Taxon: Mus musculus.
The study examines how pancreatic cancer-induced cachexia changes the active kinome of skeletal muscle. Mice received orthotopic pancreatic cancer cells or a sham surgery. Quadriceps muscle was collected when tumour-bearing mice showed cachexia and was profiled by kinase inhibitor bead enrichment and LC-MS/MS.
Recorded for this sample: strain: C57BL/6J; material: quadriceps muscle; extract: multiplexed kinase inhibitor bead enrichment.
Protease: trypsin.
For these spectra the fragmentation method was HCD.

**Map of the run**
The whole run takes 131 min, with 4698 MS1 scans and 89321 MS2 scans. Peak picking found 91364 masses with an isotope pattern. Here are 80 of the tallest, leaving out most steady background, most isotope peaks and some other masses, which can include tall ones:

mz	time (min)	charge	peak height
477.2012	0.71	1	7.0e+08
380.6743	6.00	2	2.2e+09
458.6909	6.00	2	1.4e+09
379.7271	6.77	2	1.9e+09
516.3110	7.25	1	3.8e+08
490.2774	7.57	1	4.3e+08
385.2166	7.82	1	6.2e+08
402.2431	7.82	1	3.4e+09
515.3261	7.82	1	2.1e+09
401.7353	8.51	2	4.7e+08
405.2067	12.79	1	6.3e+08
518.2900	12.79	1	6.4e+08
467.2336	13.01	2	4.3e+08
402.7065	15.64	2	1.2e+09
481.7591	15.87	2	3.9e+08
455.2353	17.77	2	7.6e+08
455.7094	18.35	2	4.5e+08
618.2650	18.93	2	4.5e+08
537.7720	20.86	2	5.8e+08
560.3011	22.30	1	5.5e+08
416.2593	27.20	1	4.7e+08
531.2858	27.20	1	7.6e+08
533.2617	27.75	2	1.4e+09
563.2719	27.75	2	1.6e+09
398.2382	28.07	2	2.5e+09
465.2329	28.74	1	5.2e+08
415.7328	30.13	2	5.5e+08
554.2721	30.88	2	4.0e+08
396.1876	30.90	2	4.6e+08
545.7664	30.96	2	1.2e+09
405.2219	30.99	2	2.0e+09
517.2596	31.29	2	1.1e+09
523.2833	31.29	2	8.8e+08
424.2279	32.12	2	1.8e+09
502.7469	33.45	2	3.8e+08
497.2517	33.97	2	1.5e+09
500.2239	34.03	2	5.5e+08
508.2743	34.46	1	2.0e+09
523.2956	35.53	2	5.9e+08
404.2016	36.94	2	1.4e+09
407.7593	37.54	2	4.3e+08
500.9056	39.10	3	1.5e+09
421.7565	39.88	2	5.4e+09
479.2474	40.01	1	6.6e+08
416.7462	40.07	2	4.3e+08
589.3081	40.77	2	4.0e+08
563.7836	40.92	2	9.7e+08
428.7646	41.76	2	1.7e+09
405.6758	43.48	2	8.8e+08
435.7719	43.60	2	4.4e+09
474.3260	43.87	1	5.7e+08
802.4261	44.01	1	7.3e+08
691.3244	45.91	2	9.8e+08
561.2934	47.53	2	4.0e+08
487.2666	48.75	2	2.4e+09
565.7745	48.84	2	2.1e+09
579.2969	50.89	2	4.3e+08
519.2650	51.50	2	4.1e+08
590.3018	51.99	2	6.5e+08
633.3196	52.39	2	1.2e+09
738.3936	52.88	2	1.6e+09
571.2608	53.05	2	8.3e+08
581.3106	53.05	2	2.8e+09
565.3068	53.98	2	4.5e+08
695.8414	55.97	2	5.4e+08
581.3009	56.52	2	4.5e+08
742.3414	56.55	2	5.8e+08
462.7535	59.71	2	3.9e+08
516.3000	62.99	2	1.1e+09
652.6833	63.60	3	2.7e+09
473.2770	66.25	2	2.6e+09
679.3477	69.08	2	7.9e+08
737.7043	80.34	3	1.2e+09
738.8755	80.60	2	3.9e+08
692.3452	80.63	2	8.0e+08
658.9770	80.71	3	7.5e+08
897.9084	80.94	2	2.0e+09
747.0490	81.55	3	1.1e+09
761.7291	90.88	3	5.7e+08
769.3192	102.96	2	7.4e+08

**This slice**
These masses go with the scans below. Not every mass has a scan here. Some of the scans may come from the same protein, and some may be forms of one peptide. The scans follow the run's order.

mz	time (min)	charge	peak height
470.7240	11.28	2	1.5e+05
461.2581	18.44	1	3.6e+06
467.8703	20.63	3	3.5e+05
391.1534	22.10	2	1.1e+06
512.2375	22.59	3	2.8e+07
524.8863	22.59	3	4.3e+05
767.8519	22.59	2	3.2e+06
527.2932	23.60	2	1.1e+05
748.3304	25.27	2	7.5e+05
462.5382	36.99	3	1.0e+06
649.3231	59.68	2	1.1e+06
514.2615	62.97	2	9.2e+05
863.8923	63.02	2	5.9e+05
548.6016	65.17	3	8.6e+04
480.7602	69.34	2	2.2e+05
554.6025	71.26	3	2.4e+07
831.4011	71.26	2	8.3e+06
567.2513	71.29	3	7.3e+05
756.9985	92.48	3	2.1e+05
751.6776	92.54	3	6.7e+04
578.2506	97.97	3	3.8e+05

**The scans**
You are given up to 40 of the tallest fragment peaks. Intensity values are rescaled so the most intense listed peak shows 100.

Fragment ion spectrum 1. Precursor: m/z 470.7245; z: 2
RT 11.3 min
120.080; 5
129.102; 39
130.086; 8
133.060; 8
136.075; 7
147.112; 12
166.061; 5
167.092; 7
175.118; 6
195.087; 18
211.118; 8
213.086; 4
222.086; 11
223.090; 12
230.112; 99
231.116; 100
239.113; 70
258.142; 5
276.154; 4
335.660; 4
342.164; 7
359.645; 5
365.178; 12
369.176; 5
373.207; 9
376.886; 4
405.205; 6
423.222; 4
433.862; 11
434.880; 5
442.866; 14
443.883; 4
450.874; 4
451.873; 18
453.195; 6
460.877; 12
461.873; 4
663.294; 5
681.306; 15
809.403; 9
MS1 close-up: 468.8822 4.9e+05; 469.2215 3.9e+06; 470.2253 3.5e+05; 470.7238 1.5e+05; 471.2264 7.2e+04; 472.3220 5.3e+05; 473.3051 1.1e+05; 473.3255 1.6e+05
Top candidate: MKEEFEK
Estimated confidence: good
Competing matches: none in contention
Fragment assignments: imm(F) (120.080), y1-H2O (129.102), y1-NH3 (130.086), y1 (147.112), y2-H2O (258.142), y2 (276.154), y6++ (405.205), y3 (423.222), y5-H2O (663.294), y5 (681.306), y6 (809.403)

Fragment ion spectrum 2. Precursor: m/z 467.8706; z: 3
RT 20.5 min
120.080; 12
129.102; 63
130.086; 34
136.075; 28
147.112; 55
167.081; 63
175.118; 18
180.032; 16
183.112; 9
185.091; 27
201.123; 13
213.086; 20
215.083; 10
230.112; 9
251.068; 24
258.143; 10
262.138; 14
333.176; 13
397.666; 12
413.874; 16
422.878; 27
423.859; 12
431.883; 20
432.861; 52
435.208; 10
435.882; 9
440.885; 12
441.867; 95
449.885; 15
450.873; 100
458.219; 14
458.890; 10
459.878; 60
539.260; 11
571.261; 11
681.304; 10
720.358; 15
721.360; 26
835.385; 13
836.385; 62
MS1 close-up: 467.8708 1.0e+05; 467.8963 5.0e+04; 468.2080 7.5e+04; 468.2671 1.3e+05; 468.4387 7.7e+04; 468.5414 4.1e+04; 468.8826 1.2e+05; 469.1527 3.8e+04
Top candidate: EMANM[+15.9949]KEEFEK
Estimated confidence: good
Competing matches: none in contention
Fragment assignments: imm(F) (120.080), y1-H2O (129.102), y1-NH3 (130.086), y1 (147.112), y2-H2O (258.143), y9-CH4SO++ (539.260), y9++ (571.261), y5 (681.304)

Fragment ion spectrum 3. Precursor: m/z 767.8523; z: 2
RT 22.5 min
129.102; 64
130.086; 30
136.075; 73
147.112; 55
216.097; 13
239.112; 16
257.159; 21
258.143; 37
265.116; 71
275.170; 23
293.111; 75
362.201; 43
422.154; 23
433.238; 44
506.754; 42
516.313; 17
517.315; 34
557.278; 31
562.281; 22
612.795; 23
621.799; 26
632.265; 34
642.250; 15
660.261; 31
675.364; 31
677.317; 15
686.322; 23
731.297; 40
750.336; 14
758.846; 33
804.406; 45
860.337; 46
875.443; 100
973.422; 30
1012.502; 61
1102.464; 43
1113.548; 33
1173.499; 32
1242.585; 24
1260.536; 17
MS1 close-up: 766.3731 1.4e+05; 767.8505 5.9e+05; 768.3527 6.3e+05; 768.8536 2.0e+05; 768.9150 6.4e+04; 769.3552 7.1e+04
Top candidate: YEETHAELEASQK
Estimated confidence: firm
Competing matches: none in contention
Fragment assignments: y1-H2O (129.102), y1-NH3 (130.086), imm(Y) (136.075), y1 (147.112), int SQ (216.097), int TH (239.112), y2-H2O (257.159), y2-NH3 (258.143), a2 (265.116), y2 (275.170), b2 (293.111), y3 (362.201), b3 (422.154), y4 (433.238), y9++ (506.754), y10++ (557.278), y5 (562.281), y11-H2O++ (612.795), y11++ (621.799), a5 (632.265), b5-H2O (642.250), b5 (660.261), y6 (675.364), y12-H2O++ (677.317), y12++ (686.322), b6 (731.297), p-H2O++ (758.846), y7 (804.406), b7 (860.337), y8 (875.443), b8 (973.422), y9 (1012.502), b9 (1102.464), y10 (1113.548), b10 (1173.499), y11 (1242.585), b11 (1260.536)

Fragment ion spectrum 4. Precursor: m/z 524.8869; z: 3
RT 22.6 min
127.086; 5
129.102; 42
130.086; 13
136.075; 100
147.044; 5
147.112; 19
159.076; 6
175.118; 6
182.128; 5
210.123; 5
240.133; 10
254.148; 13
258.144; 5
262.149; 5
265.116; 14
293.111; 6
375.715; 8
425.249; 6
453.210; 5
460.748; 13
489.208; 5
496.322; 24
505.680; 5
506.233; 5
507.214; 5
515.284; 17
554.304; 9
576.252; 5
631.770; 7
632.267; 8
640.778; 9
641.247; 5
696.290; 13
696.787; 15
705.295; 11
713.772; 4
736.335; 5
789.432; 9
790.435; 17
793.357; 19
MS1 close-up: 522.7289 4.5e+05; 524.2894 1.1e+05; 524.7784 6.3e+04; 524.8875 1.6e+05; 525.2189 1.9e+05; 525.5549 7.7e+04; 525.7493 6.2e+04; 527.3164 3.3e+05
Top candidate: YEETHAELEASQK plus a calcium ion in place of two protons (+37.947 Da), site not determined
Estimated confidence: tentative
Competing matches: none in contention
Fragment assignments: y1-H2O (129.102), y1-NH3 (130.086), imm(Y) (136.075), y1 (147.112), int AS (159.076), y2-NH3 (258.144), a2 (265.116), b2 (293.111), y10++ (576.252), y11-H2O++ (631.770), y11-H2O++ isotope (632.267), y11++ (640.778), y12-H2O++ (696.290), y12-NH3++ (696.787), y12++ (705.295), b12++ (713.772)

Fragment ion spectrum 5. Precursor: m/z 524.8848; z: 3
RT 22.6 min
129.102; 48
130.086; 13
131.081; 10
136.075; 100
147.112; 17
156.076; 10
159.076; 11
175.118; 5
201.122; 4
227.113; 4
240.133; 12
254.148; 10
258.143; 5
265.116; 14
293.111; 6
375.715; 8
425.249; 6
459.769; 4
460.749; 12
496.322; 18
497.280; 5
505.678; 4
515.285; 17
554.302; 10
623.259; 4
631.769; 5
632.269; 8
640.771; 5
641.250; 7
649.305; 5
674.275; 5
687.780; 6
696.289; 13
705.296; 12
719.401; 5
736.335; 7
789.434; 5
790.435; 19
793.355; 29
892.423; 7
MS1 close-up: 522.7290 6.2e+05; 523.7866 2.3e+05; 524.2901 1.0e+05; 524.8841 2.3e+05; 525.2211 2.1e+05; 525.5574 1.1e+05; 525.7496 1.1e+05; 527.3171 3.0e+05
Top candidate: YEETHAELEASQK and a calcium ion in place of two protons (+37.947 Da), position not fixed by the fragments
Estimated confidence: tentative
Competing matches: none in contention
Fragment assignments: y1-H2O (129.102), y1-NH3 (130.086), imm(Y) (136.075), y1 (147.112), y2-NH3 (258.143), a2 (265.116), b2 (293.111), y11-H2O++ (631.769), y11-NH3++ (632.269), y11++ (640.771), y12-H2O++ (696.289), y12++ (705.296)

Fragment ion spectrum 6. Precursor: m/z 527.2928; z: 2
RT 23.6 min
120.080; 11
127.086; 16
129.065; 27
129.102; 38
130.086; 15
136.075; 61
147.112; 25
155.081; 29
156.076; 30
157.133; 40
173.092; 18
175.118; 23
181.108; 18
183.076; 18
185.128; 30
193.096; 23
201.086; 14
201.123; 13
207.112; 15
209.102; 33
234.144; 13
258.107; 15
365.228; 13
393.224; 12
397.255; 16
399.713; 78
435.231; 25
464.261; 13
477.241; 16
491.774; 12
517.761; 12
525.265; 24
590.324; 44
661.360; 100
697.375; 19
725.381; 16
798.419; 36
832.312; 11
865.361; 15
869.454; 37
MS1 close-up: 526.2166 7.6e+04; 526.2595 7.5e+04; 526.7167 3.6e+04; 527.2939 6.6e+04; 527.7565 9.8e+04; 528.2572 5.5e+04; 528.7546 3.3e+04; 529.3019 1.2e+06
Top candidate: ALAHALQSSR
Estimated confidence: firm
Competing matches: none in contention
Fragment assignments: a2 (157.133), y1 (175.118), int AH-CO (181.108), b2 (185.128), int AH (209.102), a4 (365.228), b4 (393.224), y7++ (399.713), y8++ (435.231), b5 (464.261), y4 (477.241), y9++ (491.774), y5 (590.324), y6 (661.360), y7 (798.419), y8 (869.454)

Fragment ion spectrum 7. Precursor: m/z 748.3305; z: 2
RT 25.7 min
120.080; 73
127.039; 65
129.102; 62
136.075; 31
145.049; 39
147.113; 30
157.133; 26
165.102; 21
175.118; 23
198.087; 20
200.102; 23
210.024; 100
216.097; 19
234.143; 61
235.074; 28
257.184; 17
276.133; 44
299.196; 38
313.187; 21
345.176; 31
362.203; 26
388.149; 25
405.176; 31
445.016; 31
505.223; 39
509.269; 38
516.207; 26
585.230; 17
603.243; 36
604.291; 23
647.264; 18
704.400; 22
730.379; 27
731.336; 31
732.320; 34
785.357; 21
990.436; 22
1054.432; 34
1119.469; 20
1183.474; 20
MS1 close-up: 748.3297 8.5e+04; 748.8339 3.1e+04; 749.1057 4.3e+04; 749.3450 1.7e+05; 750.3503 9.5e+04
Top candidate: LAQESTM[+15.9949]DVENDK
Estimated confidence: good
Competing matches: none in contention
Fragment assignments: y1-H2O (129.102), y1 (147.113), a2 (157.133), b3 (313.187), y4 (505.223), y5 (604.291), y11-H2O++ (647.264), y9-CH4SO (990.436), y9 (1054.432), y10-CH4SO (1119.469), y10 (1183.474)

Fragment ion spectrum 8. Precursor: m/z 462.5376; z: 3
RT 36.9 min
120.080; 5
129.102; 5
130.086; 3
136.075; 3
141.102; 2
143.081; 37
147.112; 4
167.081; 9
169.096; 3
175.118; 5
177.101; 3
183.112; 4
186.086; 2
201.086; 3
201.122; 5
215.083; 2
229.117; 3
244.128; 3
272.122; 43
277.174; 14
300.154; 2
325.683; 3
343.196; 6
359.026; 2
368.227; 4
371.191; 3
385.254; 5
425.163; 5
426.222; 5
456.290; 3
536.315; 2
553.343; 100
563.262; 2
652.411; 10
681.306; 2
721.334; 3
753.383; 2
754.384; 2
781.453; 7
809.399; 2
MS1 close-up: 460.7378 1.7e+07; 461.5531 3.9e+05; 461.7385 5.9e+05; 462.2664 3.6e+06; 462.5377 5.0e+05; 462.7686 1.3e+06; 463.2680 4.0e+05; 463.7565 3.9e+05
Relative to scan 2, the neutral mass is about 16.00 Da lighter. Shared peaks include that scan's y1 and y5. Shifted by that mass, divided by the ion's charge: that scan's y9++ to 563.262.
Top candidate: EMANMKEEFEK
Estimated confidence: good
Competing matches: none in contention
Fragment assignments: imm(F) (120.080), y1-H2O (129.102), y1-NH3 (130.086), y1 (147.112), y9++ (563.262), y5 (681.306), y6 (809.399)
Likely interfering peptide: AAEVPAPIR/2 at m/z 462.27, with b2 (143.081), y1 (175.118), b3 (272.122), b4 (371.191), y3 (385.254), y4 (456.290), y5 (553.343), y6 (652.411), y7 (781.453)

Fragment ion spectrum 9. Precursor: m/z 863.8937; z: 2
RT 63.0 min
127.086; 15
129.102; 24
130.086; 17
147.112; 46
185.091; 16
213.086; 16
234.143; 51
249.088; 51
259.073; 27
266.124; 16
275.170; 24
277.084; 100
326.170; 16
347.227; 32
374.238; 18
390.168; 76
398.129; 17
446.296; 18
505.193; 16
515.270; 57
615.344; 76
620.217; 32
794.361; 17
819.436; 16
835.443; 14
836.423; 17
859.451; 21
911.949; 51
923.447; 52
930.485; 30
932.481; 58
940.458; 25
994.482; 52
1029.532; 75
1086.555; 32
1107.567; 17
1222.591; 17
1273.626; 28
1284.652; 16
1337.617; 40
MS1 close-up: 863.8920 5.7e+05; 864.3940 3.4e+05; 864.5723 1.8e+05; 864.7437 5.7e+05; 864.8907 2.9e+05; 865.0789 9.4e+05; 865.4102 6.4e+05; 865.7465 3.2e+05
Top candidate: M[+15.9949]EIDDLASNM[+15.9949]EVISK
Estimated confidence: firm
Competing matches: none in contention
Fragment assignments: y1-H2O (129.102), y1-NH3 (130.086), y1 (147.112), b2-CH4SO (213.086), y2 (234.143), a2 (249.088), b2-H2O (259.073), b2 (277.084), b3-CH4SO (326.170), y3 (347.227), b3 (390.168), y4 (446.296), b4 (505.193), b5 (620.217), y8-CH4SO (859.451), y8 (923.447), y9-CH4SO (930.485), y9 (994.482), y10 (1107.567), y11 (1222.591), y12-CH4SO (1273.626), y12 (1337.617)

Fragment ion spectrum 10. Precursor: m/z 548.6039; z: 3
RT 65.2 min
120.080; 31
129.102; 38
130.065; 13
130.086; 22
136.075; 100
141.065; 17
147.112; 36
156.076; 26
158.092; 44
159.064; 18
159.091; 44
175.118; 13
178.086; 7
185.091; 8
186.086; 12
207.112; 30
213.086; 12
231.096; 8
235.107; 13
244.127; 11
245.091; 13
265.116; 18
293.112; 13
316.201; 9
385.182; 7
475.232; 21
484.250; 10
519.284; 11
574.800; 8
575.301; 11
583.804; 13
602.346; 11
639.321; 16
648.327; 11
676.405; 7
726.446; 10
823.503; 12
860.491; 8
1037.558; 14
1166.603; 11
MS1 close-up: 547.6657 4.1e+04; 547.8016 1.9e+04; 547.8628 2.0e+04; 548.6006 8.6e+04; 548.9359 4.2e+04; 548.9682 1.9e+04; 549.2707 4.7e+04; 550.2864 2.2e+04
Top candidate: NAYEESLD[-18.0106]HLETLK
Estimated confidence: speculative
Competing matches: NAYEESLDHLET[-18.0106]LK (speculative); NAYEES[-18.0106]LDHLETLK (speculative); NAYEESLDHLE[-18.0106]TLK (speculative)
The peaks do not settle the modification site.
Fragment assignments (first sequence): y1-H2O (129.102), y1-NH3 (130.086), imm(Y) (136.075), y1 (147.112), a2 (158.092), b2 (186.086), int AY-CO (207.112), int ET-H2O (213.086), int ET (231.096), int AY (235.107), int YE-CO (265.116), int YE (293.112), y9++ (519.284), y10-H2O++ (574.800), y10-H2O++ isotope (575.301), y10++ (583.804), y11-H2O++ (639.321), y11++ (648.327), y9 (1037.558), y10 (1166.603)

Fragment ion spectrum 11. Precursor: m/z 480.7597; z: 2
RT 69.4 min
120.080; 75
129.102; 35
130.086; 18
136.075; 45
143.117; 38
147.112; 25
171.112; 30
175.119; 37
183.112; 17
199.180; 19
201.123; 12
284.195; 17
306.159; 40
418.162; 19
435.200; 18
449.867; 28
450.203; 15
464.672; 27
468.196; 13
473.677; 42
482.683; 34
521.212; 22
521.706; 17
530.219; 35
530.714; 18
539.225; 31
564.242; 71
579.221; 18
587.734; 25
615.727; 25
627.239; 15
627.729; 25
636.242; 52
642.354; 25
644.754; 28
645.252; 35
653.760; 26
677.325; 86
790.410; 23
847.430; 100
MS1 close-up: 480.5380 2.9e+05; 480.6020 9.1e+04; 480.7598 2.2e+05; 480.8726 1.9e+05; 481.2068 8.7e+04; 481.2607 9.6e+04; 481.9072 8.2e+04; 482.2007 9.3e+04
Top candidate: LGLLEEMR
Estimated confidence: firm
Competing matches: none in contention
Fragment assignments: a2 (143.117), b2 (171.112), y1 (175.119), b3 (284.195), y2 (306.159), y3 (435.200), y4 (564.242), y5 (677.325), y6 (790.410), y7 (847.430)

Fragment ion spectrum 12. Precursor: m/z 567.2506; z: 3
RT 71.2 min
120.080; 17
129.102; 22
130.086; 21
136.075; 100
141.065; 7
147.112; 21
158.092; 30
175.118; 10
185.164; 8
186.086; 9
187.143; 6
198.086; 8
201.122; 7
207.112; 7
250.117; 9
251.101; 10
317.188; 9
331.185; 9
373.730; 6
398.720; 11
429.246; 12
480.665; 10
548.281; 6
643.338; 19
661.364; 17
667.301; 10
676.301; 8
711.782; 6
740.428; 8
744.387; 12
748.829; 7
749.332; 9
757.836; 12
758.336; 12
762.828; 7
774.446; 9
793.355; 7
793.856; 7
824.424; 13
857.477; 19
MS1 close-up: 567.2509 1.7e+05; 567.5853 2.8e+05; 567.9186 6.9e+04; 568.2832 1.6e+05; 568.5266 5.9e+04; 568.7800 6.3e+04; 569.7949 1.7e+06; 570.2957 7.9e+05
Top candidate: NAYEESLDHLETLK, carrying a calcium ion in place of two protons (+37.947 Da) at an undetermined site
Estimated confidence: tentative
Competing matches: none in contention
Fragment assignments: y1-H2O (129.102), y1-NH3 (130.086), imm(Y) (136.075), y1 (147.112), a2 (158.092), b2 (186.086), int SL (201.122), y11-H2O++ (667.301), y11++ (676.301), b12-H2O++ (711.782), y6 (740.428), y12-H2O++ (748.829), y12-H2O++ isotope (749.332), y12++ (757.836), y12++ isotope (758.336), y13++ (793.355), y13++ isotope (793.856)

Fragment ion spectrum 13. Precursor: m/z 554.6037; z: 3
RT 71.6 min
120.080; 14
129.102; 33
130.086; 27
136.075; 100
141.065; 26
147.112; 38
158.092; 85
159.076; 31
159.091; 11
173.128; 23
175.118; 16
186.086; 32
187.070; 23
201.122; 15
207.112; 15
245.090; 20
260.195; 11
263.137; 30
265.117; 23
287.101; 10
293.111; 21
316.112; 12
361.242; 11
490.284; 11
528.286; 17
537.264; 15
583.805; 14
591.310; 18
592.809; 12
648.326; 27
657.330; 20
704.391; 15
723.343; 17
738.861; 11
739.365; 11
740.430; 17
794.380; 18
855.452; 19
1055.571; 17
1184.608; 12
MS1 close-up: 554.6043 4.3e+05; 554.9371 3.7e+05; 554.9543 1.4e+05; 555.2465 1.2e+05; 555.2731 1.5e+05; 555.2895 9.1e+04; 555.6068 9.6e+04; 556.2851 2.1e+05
Top candidate: NAYEESLDHLETLK
Estimated confidence: firm
Competing matches: none in contention
Fragment assignments: y1-H2O (129.102), y1-NH3 (130.086), imm(Y) (136.075), y1 (147.112), a2 (158.092), int SL-CO (173.128), b2 (186.086), int SL (201.122), y2 (260.195), int YE-CO (265.117), int YE (293.111), y3 (361.242), y4 (490.284), y9++ (528.286), y10-H2O++ (583.805), y10++ (592.809), y11-H2O++ (648.326), y11++ (657.330), y12++ (738.861), y12++ isotope (739.365), y6 (740.430), y7 (855.452), y9 (1055.571), y10 (1184.608)

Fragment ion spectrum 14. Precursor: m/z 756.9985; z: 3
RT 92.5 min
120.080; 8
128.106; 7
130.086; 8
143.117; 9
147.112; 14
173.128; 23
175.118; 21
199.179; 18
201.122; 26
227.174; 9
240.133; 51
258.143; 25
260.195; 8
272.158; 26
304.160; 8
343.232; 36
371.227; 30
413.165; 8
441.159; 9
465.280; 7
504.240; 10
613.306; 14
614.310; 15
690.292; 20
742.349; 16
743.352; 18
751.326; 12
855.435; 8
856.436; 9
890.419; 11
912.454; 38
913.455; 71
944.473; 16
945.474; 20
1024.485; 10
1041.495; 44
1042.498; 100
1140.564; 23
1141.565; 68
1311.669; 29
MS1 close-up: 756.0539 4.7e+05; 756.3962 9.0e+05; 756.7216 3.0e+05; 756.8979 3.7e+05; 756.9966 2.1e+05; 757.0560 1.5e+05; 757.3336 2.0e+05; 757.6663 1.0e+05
Top candidate: NDLQLQVQSEADSLADAEER plus a calcium ion in place of two protons (+37.947 Da), site not determined
Estimated confidence: tentative
Competing matches: none in contention
Fragment assignments: y1 (175.118), y2 (304.160), y4 (504.240), y6 (690.292), p-NH3+++ (751.326), y8 (890.419)

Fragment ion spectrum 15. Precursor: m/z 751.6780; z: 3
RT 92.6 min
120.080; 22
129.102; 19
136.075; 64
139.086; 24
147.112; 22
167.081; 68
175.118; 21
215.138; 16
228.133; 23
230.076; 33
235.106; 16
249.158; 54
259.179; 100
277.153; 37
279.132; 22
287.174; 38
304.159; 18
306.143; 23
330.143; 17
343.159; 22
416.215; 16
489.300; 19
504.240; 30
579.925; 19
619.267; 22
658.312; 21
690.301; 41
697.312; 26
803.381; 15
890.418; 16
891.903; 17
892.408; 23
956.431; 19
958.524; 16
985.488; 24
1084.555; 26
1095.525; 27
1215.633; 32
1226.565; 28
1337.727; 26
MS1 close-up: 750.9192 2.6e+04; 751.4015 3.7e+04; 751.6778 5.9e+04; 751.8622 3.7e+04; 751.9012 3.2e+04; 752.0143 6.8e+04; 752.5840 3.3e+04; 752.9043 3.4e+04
Top candidate: NDLQLQVQSEADSLADAEER plus a sodium ion in place of a proton (+21.982 Da), site not determined
Estimated confidence: good
Competing matches: none in contention
Fragment assignments: y1 (175.118), b2 (230.076), y2 (304.159), b3 (343.159), y4 (504.240), y5 (619.267), y6 (690.301), y7 (803.381), y8 (890.418), y16++ (891.903), y16++ isotope (892.408)

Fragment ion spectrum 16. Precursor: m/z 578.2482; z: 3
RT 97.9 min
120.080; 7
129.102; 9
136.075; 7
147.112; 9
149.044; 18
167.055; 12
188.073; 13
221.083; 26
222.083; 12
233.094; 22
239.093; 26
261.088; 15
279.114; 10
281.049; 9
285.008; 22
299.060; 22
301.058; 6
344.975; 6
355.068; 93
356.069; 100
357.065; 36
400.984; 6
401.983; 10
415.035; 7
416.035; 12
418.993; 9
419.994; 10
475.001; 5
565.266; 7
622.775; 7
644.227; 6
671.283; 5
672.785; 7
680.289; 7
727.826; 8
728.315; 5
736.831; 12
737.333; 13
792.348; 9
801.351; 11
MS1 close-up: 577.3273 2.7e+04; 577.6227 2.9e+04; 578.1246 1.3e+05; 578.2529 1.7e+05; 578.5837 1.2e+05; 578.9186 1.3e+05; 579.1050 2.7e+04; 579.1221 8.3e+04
Top candidate: MEIDDLASNMEVISK and a calcium ion in place of two protons (+37.947 Da), position not fixed by the fragments
Estimated confidence: tentative
Competing matches: none in contention
Fragment assignments: y1-H2O (129.102), y1 (147.112), a2 (233.094), b2 (261.088), y10++ (565.266), y11++ (622.775), y12-H2O++ (671.283), y12++ (680.289), y13-H2O++ (727.826), y13-NH3++ (728.315), y13++ (736.831), y13++ isotope (737.333), y14-H2O++ (792.348), y14++ (801.351)

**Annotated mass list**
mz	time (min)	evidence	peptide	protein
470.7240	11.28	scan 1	MKEEFEK	Myh1
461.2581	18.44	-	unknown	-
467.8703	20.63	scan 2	EMANM[+15.9949]KEEFEK	Myh1
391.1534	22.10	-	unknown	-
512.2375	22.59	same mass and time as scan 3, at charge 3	YEETHAELEASQK	Myh1 (or a close relative)
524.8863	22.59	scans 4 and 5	YEETHAELEASQK with a calcium ion in place of two protons (+37.947 Da); the site is not settled (only a guess)	Myh1 (or a close relative), if the peptide is right
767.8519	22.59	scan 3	YEETHAELEASQK	Myh1 (or a close relative)
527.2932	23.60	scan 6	ALAHALQSSR	Myh1 (or a close relative)
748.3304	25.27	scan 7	LAQESTM[+15.9949]DVENDK	Myh1
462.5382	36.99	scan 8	EMANMKEEFEK	Myh1
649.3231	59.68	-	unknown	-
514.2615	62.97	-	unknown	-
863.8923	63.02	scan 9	M[+15.9949]EIDDLASNM[+15.9949]EVISK	Myh1
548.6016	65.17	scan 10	NAYEESLD[-18.0106]HLETLK (only a guess)	Myh1, if the peptide is right
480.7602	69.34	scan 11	LGLLEEMR	Myh1 (or a close relative)
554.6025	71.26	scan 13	NAYEESLDHLETLK	Myh1
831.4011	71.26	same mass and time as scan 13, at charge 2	NAYEESLDHLETLK	Myh1
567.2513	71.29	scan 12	NAYEESLDHLETLK and a calcium ion in place of two protons (+37.947 Da), position not fixed by the fragments (only a guess)	Myh1, if the peptide is right
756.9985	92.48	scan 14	NDLQLQVQSEADSLADAEER, carrying a calcium ion in place of two protons (+37.947 Da) at an undetermined site (only a guess)	Myh1 (or a close relative), if the peptide is right
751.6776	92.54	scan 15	NDLQLQVQSEADSLADAEER and a sodium ion in place of a proton (+21.982 Da), position not fixed by the fragments	Myh1 (or a close relative)
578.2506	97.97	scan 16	MEIDDLASNMEVISK with a calcium ion in place of two protons (+37.947 Da); the site is not settled (only a guess)	Myh1, if the peptide is right

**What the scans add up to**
- Scans 1, 2, 3, 6, 7, 8, 9, 11, 13 and 15: 9 peptides of Myosin-1 (Myh1, Q5SX40). These scans cover residues 777-784, 855-865, 892-911, 1068-1080, 1233-1247, 1335-1344, 1467-1479 and 1493-1506 of its 1942 residues. 4 of the peptides could also come from a close relative. Scans 4, 5, 10, 12, 14 and 16 may belong here too.